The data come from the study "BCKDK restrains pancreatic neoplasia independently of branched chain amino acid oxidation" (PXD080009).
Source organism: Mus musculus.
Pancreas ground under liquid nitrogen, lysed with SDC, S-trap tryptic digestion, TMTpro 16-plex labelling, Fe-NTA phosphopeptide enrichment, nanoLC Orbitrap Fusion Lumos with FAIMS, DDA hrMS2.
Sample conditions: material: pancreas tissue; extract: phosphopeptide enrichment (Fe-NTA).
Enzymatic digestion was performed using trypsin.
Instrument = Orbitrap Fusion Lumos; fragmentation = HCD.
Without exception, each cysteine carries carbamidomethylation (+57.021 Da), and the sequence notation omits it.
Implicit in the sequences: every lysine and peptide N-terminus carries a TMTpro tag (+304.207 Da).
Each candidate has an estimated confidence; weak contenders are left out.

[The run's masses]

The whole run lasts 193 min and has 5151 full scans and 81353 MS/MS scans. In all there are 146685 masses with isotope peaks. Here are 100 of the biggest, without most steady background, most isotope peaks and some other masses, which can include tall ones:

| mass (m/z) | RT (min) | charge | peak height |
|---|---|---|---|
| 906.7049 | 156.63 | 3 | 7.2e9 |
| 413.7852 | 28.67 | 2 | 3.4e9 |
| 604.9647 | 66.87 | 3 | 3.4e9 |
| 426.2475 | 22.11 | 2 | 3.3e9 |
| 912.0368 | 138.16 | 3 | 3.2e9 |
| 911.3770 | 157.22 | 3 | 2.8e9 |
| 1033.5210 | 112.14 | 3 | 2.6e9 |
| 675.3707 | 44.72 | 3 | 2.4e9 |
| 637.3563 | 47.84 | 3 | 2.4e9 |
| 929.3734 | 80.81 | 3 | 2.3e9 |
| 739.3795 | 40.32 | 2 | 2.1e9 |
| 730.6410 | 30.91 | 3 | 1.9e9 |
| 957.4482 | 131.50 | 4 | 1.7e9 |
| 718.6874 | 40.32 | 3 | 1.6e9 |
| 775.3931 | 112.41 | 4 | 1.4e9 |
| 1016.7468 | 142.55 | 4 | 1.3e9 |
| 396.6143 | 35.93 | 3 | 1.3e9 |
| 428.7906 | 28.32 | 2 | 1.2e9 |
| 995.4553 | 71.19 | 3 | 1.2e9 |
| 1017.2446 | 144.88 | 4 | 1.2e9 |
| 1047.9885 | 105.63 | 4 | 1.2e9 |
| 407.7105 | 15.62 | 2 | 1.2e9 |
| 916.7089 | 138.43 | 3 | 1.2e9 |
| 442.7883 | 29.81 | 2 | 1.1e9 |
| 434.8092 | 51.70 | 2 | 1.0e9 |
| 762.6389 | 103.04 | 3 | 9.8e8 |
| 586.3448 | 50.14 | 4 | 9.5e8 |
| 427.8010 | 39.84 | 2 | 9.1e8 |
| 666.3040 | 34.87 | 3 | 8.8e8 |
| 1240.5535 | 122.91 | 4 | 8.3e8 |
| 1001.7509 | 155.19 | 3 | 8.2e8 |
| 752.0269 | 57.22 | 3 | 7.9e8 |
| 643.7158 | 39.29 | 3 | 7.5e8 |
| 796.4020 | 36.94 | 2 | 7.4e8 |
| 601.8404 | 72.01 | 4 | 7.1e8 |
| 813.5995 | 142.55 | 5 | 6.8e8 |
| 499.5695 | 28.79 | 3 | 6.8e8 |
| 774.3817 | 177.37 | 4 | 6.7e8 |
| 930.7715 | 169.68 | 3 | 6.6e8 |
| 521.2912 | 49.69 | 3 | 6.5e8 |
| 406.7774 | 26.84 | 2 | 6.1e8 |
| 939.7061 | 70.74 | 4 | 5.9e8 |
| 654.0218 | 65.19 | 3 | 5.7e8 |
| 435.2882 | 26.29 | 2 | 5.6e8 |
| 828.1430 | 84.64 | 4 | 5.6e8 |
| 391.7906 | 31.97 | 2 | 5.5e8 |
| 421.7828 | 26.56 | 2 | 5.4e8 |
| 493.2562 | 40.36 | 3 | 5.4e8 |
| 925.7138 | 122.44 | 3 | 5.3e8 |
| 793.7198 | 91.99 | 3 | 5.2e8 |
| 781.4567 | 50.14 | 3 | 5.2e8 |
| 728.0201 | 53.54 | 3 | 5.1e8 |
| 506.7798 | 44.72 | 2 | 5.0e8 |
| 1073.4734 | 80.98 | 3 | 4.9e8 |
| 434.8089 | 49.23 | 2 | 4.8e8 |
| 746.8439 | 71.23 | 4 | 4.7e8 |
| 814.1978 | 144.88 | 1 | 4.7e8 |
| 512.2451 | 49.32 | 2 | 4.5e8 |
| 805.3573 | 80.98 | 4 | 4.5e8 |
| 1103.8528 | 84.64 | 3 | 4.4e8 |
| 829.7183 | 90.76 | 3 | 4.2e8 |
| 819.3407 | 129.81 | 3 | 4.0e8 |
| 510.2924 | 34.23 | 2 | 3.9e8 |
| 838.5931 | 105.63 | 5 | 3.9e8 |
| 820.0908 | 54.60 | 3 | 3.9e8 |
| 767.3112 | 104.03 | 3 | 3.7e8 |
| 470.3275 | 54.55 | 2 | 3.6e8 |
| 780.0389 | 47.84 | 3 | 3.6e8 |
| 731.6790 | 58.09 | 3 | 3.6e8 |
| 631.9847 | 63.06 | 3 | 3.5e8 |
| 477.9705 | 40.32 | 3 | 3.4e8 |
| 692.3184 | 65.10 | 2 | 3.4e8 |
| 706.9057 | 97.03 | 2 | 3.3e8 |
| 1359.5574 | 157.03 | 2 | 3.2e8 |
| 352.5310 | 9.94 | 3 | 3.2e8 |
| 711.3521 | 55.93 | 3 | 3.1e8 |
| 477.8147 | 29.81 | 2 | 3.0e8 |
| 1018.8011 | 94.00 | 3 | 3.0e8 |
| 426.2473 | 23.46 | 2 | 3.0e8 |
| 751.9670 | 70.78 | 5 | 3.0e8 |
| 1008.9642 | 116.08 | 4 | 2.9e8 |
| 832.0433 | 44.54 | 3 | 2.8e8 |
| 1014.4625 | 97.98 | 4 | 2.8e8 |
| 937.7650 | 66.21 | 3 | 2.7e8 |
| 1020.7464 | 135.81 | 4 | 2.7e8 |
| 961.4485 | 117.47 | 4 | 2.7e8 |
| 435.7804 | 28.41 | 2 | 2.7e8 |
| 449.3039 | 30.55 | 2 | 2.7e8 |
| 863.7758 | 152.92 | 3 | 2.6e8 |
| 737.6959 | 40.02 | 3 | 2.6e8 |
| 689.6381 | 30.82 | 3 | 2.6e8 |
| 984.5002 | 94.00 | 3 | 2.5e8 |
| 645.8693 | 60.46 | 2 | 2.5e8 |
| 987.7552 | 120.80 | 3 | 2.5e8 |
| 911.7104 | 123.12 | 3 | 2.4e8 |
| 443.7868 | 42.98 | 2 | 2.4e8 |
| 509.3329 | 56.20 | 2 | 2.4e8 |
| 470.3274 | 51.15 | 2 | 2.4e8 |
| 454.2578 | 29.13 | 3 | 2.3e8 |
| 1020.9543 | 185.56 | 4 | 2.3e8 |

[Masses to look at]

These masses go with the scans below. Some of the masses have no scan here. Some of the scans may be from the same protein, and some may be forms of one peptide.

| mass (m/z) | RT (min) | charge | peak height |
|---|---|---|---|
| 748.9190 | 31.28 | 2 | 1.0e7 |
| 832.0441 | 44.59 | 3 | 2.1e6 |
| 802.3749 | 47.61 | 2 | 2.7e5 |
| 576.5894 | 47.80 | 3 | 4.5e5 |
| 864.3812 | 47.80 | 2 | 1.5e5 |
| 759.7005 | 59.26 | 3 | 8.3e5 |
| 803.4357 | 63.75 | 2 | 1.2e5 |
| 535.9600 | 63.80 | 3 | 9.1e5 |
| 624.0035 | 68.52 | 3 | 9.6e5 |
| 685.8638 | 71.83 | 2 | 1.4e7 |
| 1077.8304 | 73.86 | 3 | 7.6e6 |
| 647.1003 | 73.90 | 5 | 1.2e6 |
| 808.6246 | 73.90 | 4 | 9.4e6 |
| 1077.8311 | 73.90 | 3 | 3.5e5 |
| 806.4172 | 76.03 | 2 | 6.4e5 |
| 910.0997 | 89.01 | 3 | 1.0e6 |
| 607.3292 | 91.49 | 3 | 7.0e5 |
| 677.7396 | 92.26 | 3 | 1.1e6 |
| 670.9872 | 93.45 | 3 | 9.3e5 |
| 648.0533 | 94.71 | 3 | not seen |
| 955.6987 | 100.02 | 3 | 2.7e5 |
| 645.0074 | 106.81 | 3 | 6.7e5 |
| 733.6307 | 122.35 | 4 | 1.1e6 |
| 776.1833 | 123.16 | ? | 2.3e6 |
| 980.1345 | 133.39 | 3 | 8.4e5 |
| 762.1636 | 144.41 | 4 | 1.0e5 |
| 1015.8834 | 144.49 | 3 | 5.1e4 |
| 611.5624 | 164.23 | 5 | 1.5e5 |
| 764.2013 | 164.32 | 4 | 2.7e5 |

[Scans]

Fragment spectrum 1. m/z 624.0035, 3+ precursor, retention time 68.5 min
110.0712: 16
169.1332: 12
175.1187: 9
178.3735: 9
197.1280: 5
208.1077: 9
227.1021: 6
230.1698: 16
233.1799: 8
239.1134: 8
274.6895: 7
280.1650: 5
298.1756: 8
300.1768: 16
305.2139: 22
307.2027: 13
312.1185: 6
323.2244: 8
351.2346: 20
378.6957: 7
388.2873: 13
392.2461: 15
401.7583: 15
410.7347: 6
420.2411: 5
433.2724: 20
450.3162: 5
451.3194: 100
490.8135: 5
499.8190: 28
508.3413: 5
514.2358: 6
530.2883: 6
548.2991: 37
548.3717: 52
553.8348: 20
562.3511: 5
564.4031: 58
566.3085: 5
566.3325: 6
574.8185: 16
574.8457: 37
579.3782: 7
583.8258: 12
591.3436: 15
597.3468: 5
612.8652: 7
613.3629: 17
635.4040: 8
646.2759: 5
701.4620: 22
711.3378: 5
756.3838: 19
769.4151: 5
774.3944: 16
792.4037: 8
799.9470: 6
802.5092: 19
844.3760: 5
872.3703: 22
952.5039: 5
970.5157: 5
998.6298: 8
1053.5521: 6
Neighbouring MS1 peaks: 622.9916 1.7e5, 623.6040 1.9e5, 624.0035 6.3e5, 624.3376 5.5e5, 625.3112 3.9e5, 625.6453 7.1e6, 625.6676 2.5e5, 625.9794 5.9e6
Assignments:
* 451.3194 = y1
* 564.4031 = y2
* 548.2991 = b3-H3PO4
* 499.8190 = y6^2
* 872.3703 = b5
* 701.4620 = y3
* 305.2139 = whole tag
* 351.2346 = y3^2
* 802.5092 = y4
* 110.0712 = Imm-H
* 774.3944 = b5-H3PO4
* 401.7583 = y4^2
* 392.2461 = b1
* 591.3436 = parent-H3PO4^3
* 169.1332 = internal PV-CO
* 998.6298 = y6
* 239.1134 = internal TH
* 298.1756 = internal PVT
* 612.8652 = y8^2
* 227.1021 = internal PE
* 197.1280 = internal PV
* 490.8135 = y6-H2O^2
* 280.1650 = internal PVT-H2O
* 970.5157 = b7-H3PO4
* 844.3760 = a5
* 646.2759 = b3
Proposed sequence: SSS[Phospho]PEPVTHLK
Match confidence: 0.75
Runners-up: SS[Phospho]SPEPVTHLK, 0.20
Source protein: Rho GTPase-activating protein 1 (Arhgap1, Q5FWK3)

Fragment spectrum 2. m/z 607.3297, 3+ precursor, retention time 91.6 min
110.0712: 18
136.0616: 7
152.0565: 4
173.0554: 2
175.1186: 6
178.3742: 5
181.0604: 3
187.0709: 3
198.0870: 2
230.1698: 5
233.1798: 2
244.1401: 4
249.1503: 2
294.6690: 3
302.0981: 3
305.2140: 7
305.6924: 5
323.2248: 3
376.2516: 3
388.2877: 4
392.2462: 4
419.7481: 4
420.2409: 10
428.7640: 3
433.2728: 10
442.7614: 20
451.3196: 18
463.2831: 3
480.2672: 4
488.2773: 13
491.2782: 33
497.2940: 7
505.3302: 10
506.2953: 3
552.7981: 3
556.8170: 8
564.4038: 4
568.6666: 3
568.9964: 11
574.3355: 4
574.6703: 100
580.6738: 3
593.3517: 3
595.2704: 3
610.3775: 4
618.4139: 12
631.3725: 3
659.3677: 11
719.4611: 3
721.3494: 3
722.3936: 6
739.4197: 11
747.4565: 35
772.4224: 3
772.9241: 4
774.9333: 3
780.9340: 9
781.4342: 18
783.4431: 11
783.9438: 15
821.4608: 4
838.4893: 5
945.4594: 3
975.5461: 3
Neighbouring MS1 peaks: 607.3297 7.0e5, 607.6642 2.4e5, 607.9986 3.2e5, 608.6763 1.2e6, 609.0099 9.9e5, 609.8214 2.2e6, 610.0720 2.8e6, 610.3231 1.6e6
Assignments:
* 574.6703 = parent-H3PO4^3
* 747.4565 = b4
* 442.7614 = b5^2
* 110.0712 = Imm-H
* 488.2773 = y8-H3PO4^2
* 618.4139 = b3
* 739.4197 = y6-H3PO4
* 505.3302 = b2
* 556.8170 = b7^2
* 305.2140 = whole tag
* 497.2940 = y4-H3PO4
* 175.1186 = y1
* 838.4893 = y7-H3PO4
* 305.6924 = y5-H3PO4^2
* 610.3775 = y5-H3PO4
* 392.2462 = b1
* 419.7481 = y7-H3PO4^2
* 244.1401 = y2-H3PO4
* 719.4611 = a4
* 975.5461 = y8-H3PO4
* 595.2704 = y4
* 552.7981 = y9-H3PO4^2
* 249.1503 = y4-H3PO4^2
Proposed sequence: SLLEHVELPRS[Phospho]R
Match confidence: 0.99
Source protein: Dematin (Dmtn, Q9WV69)

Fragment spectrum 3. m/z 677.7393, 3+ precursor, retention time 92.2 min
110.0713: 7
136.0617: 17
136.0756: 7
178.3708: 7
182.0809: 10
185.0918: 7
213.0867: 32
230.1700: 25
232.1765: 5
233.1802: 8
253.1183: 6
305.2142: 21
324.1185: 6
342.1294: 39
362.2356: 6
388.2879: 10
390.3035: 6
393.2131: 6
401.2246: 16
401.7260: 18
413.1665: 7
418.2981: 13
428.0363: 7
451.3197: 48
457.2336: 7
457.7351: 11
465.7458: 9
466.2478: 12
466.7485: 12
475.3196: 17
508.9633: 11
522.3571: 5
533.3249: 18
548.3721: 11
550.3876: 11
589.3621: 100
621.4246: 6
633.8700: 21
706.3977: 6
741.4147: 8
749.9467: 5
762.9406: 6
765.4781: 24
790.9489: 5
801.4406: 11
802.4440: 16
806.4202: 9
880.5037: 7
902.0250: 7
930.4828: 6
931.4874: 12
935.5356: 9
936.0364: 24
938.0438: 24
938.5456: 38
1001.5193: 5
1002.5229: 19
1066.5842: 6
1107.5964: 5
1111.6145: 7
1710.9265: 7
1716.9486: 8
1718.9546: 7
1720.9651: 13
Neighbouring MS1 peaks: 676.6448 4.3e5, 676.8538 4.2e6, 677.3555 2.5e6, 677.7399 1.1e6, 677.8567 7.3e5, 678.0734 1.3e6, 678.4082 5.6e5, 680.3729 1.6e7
Assignments:
* 451.3197 = y1
* 765.4781 = y5
* 633.8700 = b5^2
* 305.2142 = whole tag
* 533.3249 = b2
* 418.2981 = b1
* 550.3876 = y2
* 741.4147 = b8^2
* 880.5037 = y6
* 390.3035 = a1
* 621.4246 = y3
* 1066.5842 = y7
* 749.9467 = y8^2
* 790.9489 = b9^2
Proposed sequence: IDKWDGSAVK
Match confidence: 0.99
Source protein: Signal peptidase complex subunit 2 (Spcs2, Q9CYN2)

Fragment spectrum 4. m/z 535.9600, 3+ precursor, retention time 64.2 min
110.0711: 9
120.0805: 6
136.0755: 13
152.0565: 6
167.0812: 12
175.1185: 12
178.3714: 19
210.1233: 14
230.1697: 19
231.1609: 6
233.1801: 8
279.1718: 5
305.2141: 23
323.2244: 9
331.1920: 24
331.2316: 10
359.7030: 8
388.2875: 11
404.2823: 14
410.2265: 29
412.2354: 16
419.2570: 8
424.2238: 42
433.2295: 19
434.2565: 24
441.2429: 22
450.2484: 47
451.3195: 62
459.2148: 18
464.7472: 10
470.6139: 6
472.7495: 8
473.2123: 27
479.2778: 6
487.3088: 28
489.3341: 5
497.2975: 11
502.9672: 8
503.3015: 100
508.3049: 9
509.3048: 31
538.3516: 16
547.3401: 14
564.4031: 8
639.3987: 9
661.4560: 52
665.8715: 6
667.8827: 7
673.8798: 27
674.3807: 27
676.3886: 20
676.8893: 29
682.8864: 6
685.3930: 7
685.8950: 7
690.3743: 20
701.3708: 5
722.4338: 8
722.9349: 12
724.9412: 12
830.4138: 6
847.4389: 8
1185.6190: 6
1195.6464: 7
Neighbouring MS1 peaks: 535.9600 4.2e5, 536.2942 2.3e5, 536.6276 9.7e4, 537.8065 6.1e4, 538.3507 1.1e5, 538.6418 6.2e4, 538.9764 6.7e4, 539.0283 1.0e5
Assignments:
* 503.3015 = parent-H3PO4^3
* 451.3195 = y1
* 661.4560 = y3
* 424.2238 = b5-H3PO4^2
* 473.2123 = b5^2
* 331.1920 = b3-H3PO4^2
* 305.2141 = whole tag
* 331.2316 = y3^2
* 472.7495 = b6-H3PO4^2
* 847.4389 = b5-H3PO4
* 359.7030 = b4-H3PO4^2
* 564.4031 = y2
* 231.1609 = b1^2
Proposed sequence: RMS[Phospho]GEPIK
Match confidence: 0.95
Source protein: Regulation of nuclear pre-mRNA domain-containing protein 2 (Rprd2, Q6NXI6)

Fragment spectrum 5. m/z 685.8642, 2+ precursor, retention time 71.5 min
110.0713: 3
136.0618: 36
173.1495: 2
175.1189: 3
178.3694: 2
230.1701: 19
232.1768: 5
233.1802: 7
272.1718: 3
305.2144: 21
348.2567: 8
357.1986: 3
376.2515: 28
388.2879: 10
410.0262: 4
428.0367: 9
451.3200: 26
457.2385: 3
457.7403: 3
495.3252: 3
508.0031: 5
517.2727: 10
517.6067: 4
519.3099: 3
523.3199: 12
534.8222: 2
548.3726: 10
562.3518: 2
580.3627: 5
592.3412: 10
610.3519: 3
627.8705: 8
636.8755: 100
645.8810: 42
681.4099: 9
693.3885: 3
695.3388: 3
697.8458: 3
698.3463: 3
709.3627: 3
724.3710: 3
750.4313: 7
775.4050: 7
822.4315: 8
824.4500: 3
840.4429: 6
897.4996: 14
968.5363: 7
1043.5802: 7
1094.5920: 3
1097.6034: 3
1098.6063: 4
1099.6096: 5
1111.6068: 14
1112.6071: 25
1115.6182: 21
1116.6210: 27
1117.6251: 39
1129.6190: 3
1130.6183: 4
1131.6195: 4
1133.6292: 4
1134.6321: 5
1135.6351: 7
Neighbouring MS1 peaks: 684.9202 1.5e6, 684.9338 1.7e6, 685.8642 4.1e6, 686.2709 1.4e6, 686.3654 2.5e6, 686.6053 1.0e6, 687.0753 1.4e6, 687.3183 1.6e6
Assignments:
* 376.2515 = b1
* 305.2144 = whole tag
* 523.3199 = b2
* 592.3412 = b3-H2O
* 348.2567 = a1
* 822.4315 = b5-H2O
* 840.4429 = b5
* 693.3885 = b4-H2O
* 495.3252 = a2
* 175.1189 = y1
* 610.3519 = b3
Proposed sequence: AFSTEVQER
Match confidence: 0.65
Runners-up: something else, 0.35
Source protein: Rho guanine nucleotide exchange factor 40 (Arhgef40, Q3UPH7), if the peptide is right

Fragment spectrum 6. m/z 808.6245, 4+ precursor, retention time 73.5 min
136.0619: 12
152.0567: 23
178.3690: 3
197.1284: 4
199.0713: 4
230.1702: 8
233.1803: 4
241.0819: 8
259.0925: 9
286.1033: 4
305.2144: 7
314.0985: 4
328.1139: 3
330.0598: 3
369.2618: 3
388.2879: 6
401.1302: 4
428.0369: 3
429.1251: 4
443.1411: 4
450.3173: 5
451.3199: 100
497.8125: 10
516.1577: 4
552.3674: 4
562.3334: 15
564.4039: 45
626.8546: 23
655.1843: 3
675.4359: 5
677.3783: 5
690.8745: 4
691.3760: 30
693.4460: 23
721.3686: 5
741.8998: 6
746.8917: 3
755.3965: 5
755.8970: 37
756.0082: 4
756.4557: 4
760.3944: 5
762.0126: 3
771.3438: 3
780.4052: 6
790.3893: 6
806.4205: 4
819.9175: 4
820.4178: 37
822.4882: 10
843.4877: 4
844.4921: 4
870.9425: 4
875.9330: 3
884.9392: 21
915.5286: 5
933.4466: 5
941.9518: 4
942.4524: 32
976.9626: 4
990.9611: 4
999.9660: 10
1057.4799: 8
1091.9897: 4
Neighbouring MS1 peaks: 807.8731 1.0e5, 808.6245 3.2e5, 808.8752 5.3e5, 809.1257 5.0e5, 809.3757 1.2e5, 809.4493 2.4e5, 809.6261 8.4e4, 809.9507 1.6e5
Assignments:
* 451.3199 = y1
* 564.4039 = y2
* 820.4178 = b9^2
* 755.8970 = b8^2
* 942.4524 = b11^2
* 691.3760 = b7^2
* 693.4460 = y3
* 626.8546 = b6^2
* 884.9392 = b10^2
* 562.3334 = b5^2
* 822.4882 = y4
* 999.9660 = b12^2
* 497.8125 = b4^2
* 259.0925 = internal EE
* 1057.4799 = b13^2
* 241.0819 = internal EE-H2O
* 305.2144 = whole tag
* 933.4466 = b11-H2O^2
* 675.4359 = y3-H2O
* 1091.9897 = b14-H3PO4^2
* 990.9611 = b12-H2O^2
* 369.2618 = b1^2
* 746.8917 = b8-H2O^2
* 875.9330 = b10-H2O^2
Proposed sequence: KGAEEEEEEEDDDS[Phospho]EEEIK
Match confidence: 0.99
Source protein: Dematin (Dmtn, Q9WV69)

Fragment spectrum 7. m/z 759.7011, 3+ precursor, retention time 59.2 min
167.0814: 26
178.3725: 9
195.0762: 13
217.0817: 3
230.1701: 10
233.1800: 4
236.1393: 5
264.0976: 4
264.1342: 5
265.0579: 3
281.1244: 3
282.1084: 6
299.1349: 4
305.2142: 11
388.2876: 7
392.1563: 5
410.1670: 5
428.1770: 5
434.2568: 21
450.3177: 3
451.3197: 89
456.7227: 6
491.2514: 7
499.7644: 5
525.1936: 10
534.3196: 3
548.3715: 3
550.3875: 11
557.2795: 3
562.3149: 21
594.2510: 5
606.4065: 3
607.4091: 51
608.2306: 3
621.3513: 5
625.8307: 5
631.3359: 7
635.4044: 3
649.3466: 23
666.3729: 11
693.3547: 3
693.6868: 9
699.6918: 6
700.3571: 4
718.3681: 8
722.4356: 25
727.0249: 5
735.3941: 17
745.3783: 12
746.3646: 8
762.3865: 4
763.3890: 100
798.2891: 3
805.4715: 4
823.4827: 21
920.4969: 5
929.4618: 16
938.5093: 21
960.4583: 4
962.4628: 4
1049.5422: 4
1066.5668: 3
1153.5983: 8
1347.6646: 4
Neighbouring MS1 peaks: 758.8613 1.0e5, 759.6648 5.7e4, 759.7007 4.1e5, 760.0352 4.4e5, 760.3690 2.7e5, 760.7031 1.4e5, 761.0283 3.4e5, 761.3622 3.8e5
Assignments:
* 763.3890 = b4
* 451.3197 = y1
* 607.4091 = y3
* 722.4356 = y4
* 649.3466 = b3
* 823.4827 = y5
* 938.5093 = y6
* 562.3149 = b2
* 434.2568 = b1
* 735.3941 = a4
* 929.4618 = b6-H3PO4
* 745.3783 = b4-H2O
* 550.3875 = y2
* 305.2142 = whole tag
* 746.3646 = b4-NH3
* 1153.5983 = y8
* 631.3359 = b3-H2O
* 428.1770 = internal PSQD
* 920.4969 = y6-H2O
* 621.3513 = a3
* 625.8307 = y9^2
* 805.4715 = y5-H2O
* 1049.5422 = y7-NH3
* 299.1349 = internal SNP
* 534.3196 = a2
* 265.0579 = internal PS[Phospho]
* 281.1244 = internal SNP-H2O
* 1066.5668 = y7
* 217.0817 = internal DT
Proposed sequence: EQSNPS[Phospho]PSQDTDGVK
Match confidence: 0.99
Source protein: Signal-induced proliferation-associated 1-like protein 3 (Sipa1l3, G3X9J0)

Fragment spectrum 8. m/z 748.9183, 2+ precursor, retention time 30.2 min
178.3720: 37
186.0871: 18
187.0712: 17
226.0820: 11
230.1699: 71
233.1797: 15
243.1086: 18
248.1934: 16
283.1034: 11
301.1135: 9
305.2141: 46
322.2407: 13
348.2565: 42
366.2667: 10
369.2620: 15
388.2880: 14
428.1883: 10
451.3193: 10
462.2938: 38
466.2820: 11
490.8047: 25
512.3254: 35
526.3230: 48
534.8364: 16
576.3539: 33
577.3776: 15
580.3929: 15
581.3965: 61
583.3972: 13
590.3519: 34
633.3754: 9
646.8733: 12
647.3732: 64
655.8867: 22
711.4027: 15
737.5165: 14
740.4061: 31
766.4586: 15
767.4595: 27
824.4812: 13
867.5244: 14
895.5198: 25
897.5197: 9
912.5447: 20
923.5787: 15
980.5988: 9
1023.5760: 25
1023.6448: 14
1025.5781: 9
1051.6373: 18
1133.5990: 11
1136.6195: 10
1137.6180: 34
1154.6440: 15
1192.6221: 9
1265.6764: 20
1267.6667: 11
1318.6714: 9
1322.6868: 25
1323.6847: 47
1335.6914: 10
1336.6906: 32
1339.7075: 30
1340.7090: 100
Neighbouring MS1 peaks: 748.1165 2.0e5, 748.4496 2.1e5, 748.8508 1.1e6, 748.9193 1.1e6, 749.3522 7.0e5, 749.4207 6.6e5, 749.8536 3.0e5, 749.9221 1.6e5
Assignments: no ion series assigned
Proposed sequence: unknown

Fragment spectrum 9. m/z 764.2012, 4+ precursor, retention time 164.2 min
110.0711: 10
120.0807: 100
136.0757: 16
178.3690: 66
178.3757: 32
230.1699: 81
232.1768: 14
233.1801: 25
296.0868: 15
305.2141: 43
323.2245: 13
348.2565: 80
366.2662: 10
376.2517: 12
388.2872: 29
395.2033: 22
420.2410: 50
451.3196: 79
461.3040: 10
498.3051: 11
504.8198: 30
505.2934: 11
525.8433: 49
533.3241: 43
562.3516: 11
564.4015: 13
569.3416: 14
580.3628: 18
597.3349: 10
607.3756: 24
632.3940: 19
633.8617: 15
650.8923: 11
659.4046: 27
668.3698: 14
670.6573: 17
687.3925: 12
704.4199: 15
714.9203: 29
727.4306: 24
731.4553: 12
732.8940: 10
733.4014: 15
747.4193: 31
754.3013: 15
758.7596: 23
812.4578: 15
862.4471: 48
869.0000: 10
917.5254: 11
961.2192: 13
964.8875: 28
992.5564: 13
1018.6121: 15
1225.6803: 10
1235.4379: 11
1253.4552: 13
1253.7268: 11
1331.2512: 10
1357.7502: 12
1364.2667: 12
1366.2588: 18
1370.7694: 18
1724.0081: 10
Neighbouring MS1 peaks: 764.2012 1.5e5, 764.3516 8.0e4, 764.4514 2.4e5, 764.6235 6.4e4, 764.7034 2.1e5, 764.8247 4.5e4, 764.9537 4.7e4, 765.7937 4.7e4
Assignments:
* 120.0807 = Imm-F
* 451.3196 = y1
* 420.2410 = b1
* 862.4471 = b5
* 305.2141 = whole tag
* 533.3241 = b2
* 747.4193 = b4
* 659.4046 = y6^2
* 727.4306 = y3
* 632.3940 = b3
* 580.3628 = y2
* 704.4199 = b7^2
* 812.4578 = b9^2
* 731.4553 = y11^3
* 562.3516 = y2-H2O
* 650.8923 = y6-NH3^2
* 869.0000 = b10^2
Proposed sequence: DLVDDLKSELTGKFEK
Match confidence: 0.99
Source protein: Annexin A5 (Anxa5, P48036)

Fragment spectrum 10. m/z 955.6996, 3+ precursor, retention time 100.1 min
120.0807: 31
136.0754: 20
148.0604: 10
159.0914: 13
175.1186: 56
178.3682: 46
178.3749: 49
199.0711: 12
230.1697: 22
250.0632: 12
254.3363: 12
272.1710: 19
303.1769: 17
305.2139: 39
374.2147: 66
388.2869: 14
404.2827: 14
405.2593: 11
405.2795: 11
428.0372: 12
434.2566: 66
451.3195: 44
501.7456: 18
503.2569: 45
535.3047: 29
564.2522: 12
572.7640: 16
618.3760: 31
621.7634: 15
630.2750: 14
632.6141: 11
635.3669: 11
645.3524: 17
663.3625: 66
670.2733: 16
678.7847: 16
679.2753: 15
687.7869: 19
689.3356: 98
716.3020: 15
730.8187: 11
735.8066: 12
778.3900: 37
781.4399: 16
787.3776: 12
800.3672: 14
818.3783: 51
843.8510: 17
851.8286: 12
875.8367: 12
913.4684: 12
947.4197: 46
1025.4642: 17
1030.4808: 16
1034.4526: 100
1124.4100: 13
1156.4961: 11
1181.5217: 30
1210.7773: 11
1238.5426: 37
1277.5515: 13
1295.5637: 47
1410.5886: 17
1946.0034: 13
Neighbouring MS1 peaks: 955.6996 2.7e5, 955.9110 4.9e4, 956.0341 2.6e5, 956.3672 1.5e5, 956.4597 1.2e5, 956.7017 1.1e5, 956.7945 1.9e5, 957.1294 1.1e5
Assignments:
* 1034.4526 = y8
* 689.3356 = y5
* 374.2147 = y3
* 663.3625 = b3
* 434.2566 = b1
* 175.1186 = y1
* 818.3783 = y6
* 1295.5637 = y11
* 947.4197 = y7
* 503.2569 = y4
* 305.2139 = whole tag
* 778.3900 = b4
* 1238.5426 = y10
* 120.0807 = Imm-F
* 1181.5217 = y9
* 535.3047 = b2
* 645.3524 = b3-H2O
* 303.1769 = y2
* 1410.5886 = y12
* 800.3672 = y6-H2O
* 1277.5515 = y11-H2O
* 159.0914 = Imm-W
* 635.3669 = a3
Proposed sequence: ETQDS[Phospho]GS[Phospho]GNDDGGFSEEWEAQR
Match confidence: 0.99
Source protein: Presenilin-1 (Psen1, P49769)

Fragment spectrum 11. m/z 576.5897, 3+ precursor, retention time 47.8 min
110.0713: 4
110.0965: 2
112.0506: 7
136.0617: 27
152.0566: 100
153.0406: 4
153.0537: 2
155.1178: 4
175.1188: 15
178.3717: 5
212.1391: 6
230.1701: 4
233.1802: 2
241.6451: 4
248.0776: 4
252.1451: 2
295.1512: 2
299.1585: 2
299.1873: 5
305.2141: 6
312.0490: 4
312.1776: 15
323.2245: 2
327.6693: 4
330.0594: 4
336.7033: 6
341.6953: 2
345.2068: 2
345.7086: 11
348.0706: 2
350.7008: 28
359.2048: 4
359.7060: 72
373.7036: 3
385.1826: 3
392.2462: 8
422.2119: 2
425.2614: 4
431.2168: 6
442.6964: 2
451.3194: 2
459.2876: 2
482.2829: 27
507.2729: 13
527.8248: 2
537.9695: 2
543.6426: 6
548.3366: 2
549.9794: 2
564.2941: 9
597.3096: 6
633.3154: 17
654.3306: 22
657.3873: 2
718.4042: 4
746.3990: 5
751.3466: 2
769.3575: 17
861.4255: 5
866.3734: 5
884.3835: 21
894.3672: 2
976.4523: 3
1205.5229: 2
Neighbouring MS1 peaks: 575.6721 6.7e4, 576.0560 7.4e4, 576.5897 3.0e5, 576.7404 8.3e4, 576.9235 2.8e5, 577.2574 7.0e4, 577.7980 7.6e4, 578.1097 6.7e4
Assignments:
* 482.2829 = y4
* 654.3306 = y6
* 884.3835 = y8
* 633.3154 = b4-H3PO4
* 769.3575 = y7
* 175.1188 = y1
* 312.1776 = y2
* 507.2729 = b2
* 564.2941 = b3
* 392.2462 = b1
* 597.3096 = y5
* 305.2141 = whole tag
* 861.4255 = b6-H3PO4
* 746.3990 = b5-H3PO4
* 866.3734 = y8-H2O
* 241.6451 = y4^2
* 425.2614 = y3
* 327.6693 = y6^2
* 110.0713 = Imm-H
* 385.1826 = y7^2
* 976.4523 = b7-H3PO4
* 299.1585 = y5^2
* 295.1512 = y2-NH3
* 751.3466 = y7-H2O
* 1205.5229 = b10-H3PO4
* 442.6964 = y8^2
Proposed sequence: SDGS[Phospho]LDDGDGIHR
Match confidence: 0.99
Source protein: Serine incorporator 1 (Serinc1, Q9QZI8)

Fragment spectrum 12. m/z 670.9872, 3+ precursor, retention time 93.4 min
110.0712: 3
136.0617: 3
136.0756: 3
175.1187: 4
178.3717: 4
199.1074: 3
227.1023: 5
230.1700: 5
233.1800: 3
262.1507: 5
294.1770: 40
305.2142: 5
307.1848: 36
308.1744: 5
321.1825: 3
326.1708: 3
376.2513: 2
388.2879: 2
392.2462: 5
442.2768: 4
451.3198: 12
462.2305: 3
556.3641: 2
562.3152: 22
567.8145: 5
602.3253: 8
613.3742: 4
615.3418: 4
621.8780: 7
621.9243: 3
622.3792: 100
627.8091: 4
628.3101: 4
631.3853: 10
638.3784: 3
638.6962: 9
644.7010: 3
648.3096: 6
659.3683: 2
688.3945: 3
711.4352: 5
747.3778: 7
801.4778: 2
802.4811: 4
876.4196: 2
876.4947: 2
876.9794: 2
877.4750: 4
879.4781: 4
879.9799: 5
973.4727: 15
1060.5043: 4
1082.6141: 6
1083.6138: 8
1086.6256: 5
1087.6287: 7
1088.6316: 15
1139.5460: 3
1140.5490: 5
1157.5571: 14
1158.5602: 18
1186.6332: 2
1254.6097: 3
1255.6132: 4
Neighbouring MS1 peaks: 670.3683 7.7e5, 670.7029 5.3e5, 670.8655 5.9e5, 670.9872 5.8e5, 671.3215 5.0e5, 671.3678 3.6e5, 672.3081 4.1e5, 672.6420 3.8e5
Assignments:
* 562.3152 = b3-H3PO4
* 1158.5602 = y10 isotope
* 973.4727 = y8
* 1157.5571 = y10
* 747.3778 = y6
* 648.3096 = y5
* 262.1507 = y2
* 392.2462 = b1
* 305.2142 = whole tag
* 628.3101 = y11^2 isotope
* 1060.5043 = y9
* 175.1187 = y1
* 627.8091 = y11^2
* 1255.6132 = y11 isotope
* 1254.6097 = y11
* 462.2305 = y4
* 1139.5460 = y10-H2O
* 326.1708 = internal PEV
* 659.3683 = b4-H3PO4
* 876.4196 = y7
Proposed sequence: STS[Phospho]PPPSPEVWAESR
Match confidence: 0.85
Runners-up: ST[Phospho]SPPPSPEVWAESR, 0.10
Source protein: Dematin (Dmtn, Q9WV69)

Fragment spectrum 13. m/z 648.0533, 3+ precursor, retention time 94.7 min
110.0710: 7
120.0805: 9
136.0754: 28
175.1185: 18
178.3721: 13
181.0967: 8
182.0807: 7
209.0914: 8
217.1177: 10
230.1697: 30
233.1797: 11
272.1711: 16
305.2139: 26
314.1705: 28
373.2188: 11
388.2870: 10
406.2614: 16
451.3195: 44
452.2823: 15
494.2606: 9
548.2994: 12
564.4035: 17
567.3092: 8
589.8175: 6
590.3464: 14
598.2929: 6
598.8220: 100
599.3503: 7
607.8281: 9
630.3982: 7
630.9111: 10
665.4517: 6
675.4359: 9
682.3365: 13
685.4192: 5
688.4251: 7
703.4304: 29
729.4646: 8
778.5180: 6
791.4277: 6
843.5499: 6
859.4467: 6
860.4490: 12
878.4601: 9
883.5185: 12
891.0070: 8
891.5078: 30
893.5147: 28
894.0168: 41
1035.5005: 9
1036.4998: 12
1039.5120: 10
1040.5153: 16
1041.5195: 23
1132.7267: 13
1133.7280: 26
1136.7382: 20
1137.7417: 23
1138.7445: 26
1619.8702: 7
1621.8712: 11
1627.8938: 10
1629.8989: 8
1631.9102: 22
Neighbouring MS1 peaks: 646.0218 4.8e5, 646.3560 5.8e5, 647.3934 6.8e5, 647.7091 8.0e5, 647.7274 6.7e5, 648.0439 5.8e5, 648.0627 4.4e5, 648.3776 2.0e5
Assignments:
* 451.3195 = y1
* 136.0754 = Imm-Y
* 305.2139 = whole tag
* 564.4035 = y2
* 452.2823 = b1
* 682.3365 = b3
* 630.9111 = y5^2
* 120.0805 = Imm-F
* 567.3092 = b2
* 688.4251 = y6^2
* 665.4517 = y3
Proposed sequence: FDDKYTLK
Match confidence: 0.99
Source protein: Signal peptidase complex subunit 2 (Spcs2, Q9CYN2)

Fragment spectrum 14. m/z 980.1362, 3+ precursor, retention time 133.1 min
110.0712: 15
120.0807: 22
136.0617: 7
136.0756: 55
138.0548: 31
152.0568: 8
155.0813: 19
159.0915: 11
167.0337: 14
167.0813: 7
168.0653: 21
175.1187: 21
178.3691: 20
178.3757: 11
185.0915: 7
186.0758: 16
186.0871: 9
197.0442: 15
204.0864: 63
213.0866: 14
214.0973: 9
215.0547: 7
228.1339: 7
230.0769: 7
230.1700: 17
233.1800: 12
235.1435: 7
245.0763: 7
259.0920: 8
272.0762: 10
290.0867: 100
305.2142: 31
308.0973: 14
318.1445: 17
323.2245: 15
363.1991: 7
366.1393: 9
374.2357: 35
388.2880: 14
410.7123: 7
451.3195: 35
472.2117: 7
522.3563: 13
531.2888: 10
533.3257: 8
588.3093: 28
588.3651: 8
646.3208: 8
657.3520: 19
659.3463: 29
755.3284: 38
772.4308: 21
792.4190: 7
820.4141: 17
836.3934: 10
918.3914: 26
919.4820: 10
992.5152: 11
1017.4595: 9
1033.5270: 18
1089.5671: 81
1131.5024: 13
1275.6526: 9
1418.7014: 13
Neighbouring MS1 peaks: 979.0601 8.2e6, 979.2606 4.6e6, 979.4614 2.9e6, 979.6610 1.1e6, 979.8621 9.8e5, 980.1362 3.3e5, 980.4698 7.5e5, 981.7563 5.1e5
Assignments:
* 1089.5671 = y11
* 136.0756 = Imm-Y
* 755.3284 = b4
* 305.2142 = whole tag
* 659.3463 = y7
* 588.3093 = y6
* 918.3914 = b5
* 120.0807 = Imm-F
* 772.4308 = y8
* 175.1187 = y1
* 657.3520 = b4-H3PO4
* 1033.5270 = b7-H3PO4
* 820.4141 = b5-H3PO4
* 318.1445 = internal PGY
* 1418.7014 = y15
* 1131.5024 = b7
* 992.5152 = y10
* 919.4820 = b6-H3PO4
* 531.2888 = y5
* 1275.6526 = b9-H3PO4
* 1017.4595 = b6
* 363.1991 = y3
* 472.2117 = b1
Proposed sequence: S[Phospho]PGEYVNIEFGSGQPGYLAGPATSR
Match confidence: 0.99
Source protein: Insulin receptor substrate 1 (Irs1, P35569)

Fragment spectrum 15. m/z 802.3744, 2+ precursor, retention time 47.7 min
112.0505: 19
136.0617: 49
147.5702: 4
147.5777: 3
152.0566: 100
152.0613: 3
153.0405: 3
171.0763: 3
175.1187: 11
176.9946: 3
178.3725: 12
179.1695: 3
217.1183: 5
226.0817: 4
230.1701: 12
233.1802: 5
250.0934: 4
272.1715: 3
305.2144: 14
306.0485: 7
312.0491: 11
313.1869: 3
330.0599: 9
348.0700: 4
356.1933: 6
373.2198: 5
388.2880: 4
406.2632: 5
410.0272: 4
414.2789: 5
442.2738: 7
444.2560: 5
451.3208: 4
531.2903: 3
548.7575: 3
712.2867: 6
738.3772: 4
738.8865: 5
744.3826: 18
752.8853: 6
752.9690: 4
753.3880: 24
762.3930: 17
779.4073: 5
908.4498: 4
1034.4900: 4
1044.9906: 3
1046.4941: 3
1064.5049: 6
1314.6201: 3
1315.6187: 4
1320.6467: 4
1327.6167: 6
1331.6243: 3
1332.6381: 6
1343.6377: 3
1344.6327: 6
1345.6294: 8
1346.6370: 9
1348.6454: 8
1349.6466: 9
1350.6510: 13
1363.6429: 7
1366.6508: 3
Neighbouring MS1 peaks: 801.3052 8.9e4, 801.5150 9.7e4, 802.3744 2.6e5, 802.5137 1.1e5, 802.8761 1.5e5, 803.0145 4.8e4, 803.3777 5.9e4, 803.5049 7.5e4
Assignments:
* 753.3880 = parent-H3PO4^2
* 305.2144 = whole tag
* 175.1187 = y1
* 442.2738 = b1
* 356.1933 = y3-NH3
* 1064.5049 = y10-H3PO4
* 779.4073 = y7
* 414.2789 = a1
* 444.2560 = y4
* 373.2198 = y3
* 908.4498 = y8
* 531.2903 = y5
Proposed sequence: HSS[Phospho]ETFSAPTR
Match confidence: 0.50
Runners-up: HS[Phospho]SETFSAPTR, 0.45
Source protein: Insulin receptor substrate 1 (Irs1, P35569)

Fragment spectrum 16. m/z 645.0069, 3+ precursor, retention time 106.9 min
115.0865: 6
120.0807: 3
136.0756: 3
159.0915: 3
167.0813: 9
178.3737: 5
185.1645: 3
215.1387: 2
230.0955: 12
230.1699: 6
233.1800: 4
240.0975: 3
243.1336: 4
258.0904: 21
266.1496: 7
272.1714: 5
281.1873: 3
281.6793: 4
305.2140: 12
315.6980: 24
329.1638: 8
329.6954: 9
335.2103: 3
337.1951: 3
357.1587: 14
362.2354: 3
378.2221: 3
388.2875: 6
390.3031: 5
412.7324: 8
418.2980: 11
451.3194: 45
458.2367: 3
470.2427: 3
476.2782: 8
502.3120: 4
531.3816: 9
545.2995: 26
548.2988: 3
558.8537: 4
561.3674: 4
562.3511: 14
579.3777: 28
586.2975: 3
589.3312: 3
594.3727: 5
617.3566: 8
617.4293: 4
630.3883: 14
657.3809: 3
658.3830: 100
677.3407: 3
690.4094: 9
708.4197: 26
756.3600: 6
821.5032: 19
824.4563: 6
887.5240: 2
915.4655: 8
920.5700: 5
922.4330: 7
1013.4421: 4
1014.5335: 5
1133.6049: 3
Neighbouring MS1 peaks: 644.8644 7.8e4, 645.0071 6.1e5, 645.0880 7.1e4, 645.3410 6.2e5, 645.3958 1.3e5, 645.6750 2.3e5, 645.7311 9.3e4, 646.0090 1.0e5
Assignments:
* 658.3830 = b4-H3PO4
* 451.3194 = y1
* 579.3777 = y2
* 708.4197 = y3
* 545.2995 = b3-H3PO4
* 258.0904 = internal PC
* 821.5032 = y4
* 562.3511 = y2-NH3
* 357.1587 = internal PCV
* 230.0955 = internal PC-CO
* 305.2140 = whole tag
* 690.4094 = y3-H2O
* 915.4655 = b6-H3PO4
* 476.2782 = b2
* 756.3600 = b4
* 1014.5335 = b7-H3PO4
* 920.5700 = y5
* 1013.4421 = b6
* 281.6793 = y2-NH3^2
* 561.3674 = y2-H2O
* 243.1336 = internal LE
* 362.2354 = b1
* 470.2427 = internal LPCV
* 589.3312 = y7^2
* 215.1387 = internal LE-CO
Proposed sequence: GNS[Phospho]LPCVLEQK
Match confidence: 0.99
Source protein: Dematin (Dmtn, Q9WV69)

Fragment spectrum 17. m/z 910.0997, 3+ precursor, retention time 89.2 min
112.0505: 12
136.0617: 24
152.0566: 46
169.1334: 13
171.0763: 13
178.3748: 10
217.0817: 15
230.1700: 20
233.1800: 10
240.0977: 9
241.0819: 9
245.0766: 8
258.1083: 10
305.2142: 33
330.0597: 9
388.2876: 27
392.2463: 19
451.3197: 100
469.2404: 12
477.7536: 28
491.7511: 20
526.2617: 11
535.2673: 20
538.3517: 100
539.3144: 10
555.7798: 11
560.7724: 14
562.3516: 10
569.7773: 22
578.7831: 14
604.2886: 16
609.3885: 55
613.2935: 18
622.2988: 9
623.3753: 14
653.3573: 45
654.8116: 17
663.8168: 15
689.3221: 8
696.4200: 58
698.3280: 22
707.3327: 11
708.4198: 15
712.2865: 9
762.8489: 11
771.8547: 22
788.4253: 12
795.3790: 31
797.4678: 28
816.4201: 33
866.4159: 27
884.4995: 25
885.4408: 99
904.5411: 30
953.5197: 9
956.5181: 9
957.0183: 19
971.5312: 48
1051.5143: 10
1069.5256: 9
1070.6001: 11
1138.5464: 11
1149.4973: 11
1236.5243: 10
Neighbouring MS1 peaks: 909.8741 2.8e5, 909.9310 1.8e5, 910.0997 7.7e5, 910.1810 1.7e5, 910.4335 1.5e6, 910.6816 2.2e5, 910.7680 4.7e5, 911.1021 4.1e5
Assignments:
* 451.3197 = y1
* 538.3517 = y2
* 885.4408 = b5-H3PO4
* 696.4200 = y4
* 609.3885 = y3
* 971.5312 = y7
* 653.3573 = b3
* 305.2142 = whole tag
* 816.4201 = b4
* 797.4678 = y5
* 477.7536 = y7-NH3^2
* 884.4995 = y6
* 392.2463 = b1
* 217.0817 = internal SE
* 788.4253 = a4
* 1149.4973 = b7-H2O
* 1070.6001 = y8
* 1236.5243 = b8-H2O
* 539.3144 = b2
* 953.5197 = y7-H2O
* 1069.5256 = b7-H3PO4
Proposed sequence: SFNYS[Phospho]PSSSTSEVSSTSASK
Match confidence: 0.99
Source protein: Regulation of nuclear pre-mRNA domain-containing protein 2 (Rprd2, Q6NXI6)

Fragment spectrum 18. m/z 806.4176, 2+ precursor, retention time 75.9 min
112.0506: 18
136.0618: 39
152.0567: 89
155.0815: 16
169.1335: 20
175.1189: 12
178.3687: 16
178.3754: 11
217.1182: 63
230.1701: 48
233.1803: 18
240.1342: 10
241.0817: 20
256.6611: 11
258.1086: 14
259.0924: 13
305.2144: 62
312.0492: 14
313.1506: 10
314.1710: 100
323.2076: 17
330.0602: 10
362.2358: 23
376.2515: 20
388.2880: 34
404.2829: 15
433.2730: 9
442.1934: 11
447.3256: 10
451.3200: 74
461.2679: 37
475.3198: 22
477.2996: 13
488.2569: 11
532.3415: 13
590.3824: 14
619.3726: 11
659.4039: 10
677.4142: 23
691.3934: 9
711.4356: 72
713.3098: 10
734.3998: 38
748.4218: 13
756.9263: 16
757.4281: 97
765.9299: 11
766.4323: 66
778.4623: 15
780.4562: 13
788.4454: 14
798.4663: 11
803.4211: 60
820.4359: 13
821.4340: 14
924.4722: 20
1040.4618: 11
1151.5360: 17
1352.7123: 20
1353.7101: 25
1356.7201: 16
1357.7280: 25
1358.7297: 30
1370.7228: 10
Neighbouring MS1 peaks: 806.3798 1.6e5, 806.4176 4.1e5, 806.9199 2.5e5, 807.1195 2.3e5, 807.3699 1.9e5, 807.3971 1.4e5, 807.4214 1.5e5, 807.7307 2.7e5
Assignments:
* 757.4281 = parent-H3PO4^2
* 451.3200 = y1
* 711.4356 = y3
* 305.2144 = whole tag
* 803.4211 = b6-H3PO4
* 734.3998 = b5
* 362.2358 = b1
* 475.3198 = b2
* 532.3415 = b3
* 780.4562 = y4-H3PO4
* 619.3726 = b4
* 447.3256 = a2
Proposed sequence: GLGSDS[Phospho]PYK
Match confidence: 0.99
Source protein: Regulation of nuclear pre-mRNA domain-containing protein 2 (Rprd2, Q6NXI6)

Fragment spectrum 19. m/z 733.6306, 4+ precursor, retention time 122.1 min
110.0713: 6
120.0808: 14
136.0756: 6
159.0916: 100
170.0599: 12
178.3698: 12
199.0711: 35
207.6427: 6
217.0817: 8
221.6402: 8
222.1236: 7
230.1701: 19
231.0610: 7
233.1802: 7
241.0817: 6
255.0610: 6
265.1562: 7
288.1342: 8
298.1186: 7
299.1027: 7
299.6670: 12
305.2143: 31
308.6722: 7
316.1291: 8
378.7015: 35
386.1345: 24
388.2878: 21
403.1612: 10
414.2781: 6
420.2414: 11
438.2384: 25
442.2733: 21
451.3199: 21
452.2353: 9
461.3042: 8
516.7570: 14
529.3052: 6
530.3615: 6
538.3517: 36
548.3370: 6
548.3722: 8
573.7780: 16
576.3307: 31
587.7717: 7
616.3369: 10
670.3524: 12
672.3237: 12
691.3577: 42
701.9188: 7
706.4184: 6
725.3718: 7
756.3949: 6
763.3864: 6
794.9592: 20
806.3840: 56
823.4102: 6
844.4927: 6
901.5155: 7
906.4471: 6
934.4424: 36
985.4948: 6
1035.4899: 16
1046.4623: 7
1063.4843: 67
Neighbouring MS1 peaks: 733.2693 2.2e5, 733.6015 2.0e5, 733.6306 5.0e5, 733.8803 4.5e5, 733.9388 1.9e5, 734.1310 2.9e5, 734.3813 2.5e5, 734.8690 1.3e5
Assignments:
* 159.0916 = Imm-W
* 538.3517 = y2
* 378.7015 = b5-H3PO4^2
* 305.2143 = whole tag
* 451.3199 = y1
* 442.2733 = b1
* 794.9592 = y12^2
* 573.7780 = b8-H3PO4^2
* 516.7570 = b7-H3PO4^2
* 120.0808 = Imm-F
* 299.6670 = b3-H2O^2
* 616.3369 = b3
* 452.2353 = b6-H3PO4^2
* 221.6402 = b1^2
* 901.5155 = y14^2
* 701.9188 = y11^2
* 308.6722 = b3^2
* 265.1562 = b2^2
* 414.2781 = a1
* 110.0713 = Imm-H
* 756.3949 = b5-H3PO4
* 529.3052 = b2
* 844.4927 = y13^2
* 985.4948 = b15-H3PO4^2
Proposed sequence: HSSAS[Phospho]FENVWLRPGDLGGVSK
Match confidence: 0.90
Runners-up: HSS[Phospho]ASFENVWLRPGDLGGVSK, 0.05
Source protein: Insulin receptor substrate 1 (Irs1, P35569)

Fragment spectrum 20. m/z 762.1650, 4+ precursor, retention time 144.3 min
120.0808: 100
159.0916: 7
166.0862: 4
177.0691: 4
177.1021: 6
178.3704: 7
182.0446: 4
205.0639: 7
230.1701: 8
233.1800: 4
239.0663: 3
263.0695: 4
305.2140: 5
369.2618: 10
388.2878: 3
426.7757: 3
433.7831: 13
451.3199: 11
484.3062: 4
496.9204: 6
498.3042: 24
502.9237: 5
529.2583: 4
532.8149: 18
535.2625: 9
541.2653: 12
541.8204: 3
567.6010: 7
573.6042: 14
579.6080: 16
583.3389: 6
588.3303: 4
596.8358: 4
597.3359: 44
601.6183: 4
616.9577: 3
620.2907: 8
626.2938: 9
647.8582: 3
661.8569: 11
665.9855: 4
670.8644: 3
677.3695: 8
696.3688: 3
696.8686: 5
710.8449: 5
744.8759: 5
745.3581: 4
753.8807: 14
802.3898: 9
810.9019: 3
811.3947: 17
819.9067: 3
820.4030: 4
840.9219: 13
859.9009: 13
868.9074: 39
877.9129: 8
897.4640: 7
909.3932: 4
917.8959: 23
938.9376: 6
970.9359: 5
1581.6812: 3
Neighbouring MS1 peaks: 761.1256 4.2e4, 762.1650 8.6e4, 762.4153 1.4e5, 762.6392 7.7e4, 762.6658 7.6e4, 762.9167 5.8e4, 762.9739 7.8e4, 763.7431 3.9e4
Assignments:
* 840.9219 = b10^2
* 451.3199 = y1
* 369.2618 = b1^2
* 677.3695 = b7^2
* 159.0916 = Imm-W
* 897.4640 = b11^2
* 305.2140 = whole tag
* 426.7757 = b2^2
Proposed sequence: KDPTGMDPDDIWQLSSSLK
Match confidence: 0.90
Source protein: Signal peptidase complex subunit 2 (Spcs2, Q9CYN2)

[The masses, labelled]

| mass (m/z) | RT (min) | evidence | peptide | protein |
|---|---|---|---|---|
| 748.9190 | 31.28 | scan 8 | no label | - |
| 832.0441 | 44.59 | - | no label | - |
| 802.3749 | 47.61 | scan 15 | HSS[Phospho]ETFSAPTR (site uncertain) | Irs1 |
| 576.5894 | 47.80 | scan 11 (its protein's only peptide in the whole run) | SDGS[Phospho]LDDGDGIHR | Serinc1 (rests on one peptide) |
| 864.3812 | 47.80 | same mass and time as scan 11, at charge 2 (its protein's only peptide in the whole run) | SDGS[Phospho]LDDGDGIHR | Serinc1 (rests on one peptide) |
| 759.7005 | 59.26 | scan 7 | EQSNPS[Phospho]PSQDTDGVK | Sipa1l3 |
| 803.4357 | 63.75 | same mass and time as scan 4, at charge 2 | RMS[Phospho]GEPIK | Rprd2 |
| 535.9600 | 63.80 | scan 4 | RMS[Phospho]GEPIK | Rprd2 |
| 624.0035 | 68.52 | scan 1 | SSS[Phospho]PEPVTHLK (site uncertain) | Arhgap1 |
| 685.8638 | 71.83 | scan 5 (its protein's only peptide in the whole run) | AFSTEVQER (uncertain) | Arhgef40, if the peptide is right (rests on one peptide) |
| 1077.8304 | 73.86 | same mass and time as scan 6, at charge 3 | KGAEEEEEEEDDDS[Phospho]EEEIK | Dmtn |
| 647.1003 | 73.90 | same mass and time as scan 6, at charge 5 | KGAEEEEEEEDDDS[Phospho]EEEIK | Dmtn |
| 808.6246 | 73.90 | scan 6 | KGAEEEEEEEDDDS[Phospho]EEEIK | Dmtn |
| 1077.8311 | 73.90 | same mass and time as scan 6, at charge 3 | KGAEEEEEEEDDDS[Phospho]EEEIK | Dmtn |
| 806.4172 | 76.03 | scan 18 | GLGSDS[Phospho]PYK | Rprd2 |
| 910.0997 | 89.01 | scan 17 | SFNYS[Phospho]PSSSTSEVSSTSASK | Rprd2 |
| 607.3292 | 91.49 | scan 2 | SLLEHVELPRS[Phospho]R | Dmtn |
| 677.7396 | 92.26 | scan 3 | IDKWDGSAVK | Spcs2 |
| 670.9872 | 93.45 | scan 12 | STS[Phospho]PPPSPEVWAESR (site uncertain) | Dmtn |
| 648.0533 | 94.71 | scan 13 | FDDKYTLK | Spcs2 |
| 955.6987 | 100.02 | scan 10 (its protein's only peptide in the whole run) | ETQDS[Phospho]GS[Phospho]GNDDGGFSEEWEAQR | Psen1 (rests on one peptide) |
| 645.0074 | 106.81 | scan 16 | GNS[Phospho]LPCVLEQK | Dmtn |
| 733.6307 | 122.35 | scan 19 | HSSAS[Phospho]FENVWLRPGDLGGVSK (site uncertain) | Irs1 |
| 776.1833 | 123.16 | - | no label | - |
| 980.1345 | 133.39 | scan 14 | S[Phospho]PGEYVNIEFGSGQPGYLAGPATSR | Irs1 |
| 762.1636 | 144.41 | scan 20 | KDPTGMDPDDIWQLSSSLK | Spcs2 |
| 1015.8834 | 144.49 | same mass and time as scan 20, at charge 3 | KDPTGMDPDDIWQLSSSLK | Spcs2 |
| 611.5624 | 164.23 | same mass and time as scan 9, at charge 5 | DLVDDLKSELTGKFEK | Anxa5 |
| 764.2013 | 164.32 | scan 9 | DLVDDLKSELTGKFEK | Anxa5 |

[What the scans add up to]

- Scans 2, 6, 12 and 16: 4 peptides of Dematin (Dmtn, Q9WV69). These scans cover residues 71-82, 90-104, 213-231 and 331-341 of its 405 residues.
- Scans 3, 13 and 20: 3 peptides of Signal peptidase complex subunit 2 (Spcs2, Q9CYN2). These scans cover residues 48-57, 146-164 and 166-173 of its 226 residues.
- Scans 4, 17 and 18: 3 peptides of Regulation of nuclear pre-mRNA domain-containing protein 2 (Rprd2, Q6NXI6). These scans cover residues 608-627, 812-820 and 1115-1122 of its 1469 residues.
- Scans 14, 15 and 19: 3 peptides of Insulin receptor substrate 1 (Irs1, P35569). These scans cover residues 887-911, 1095-1105 and 1135-1155 of its 1233 residues.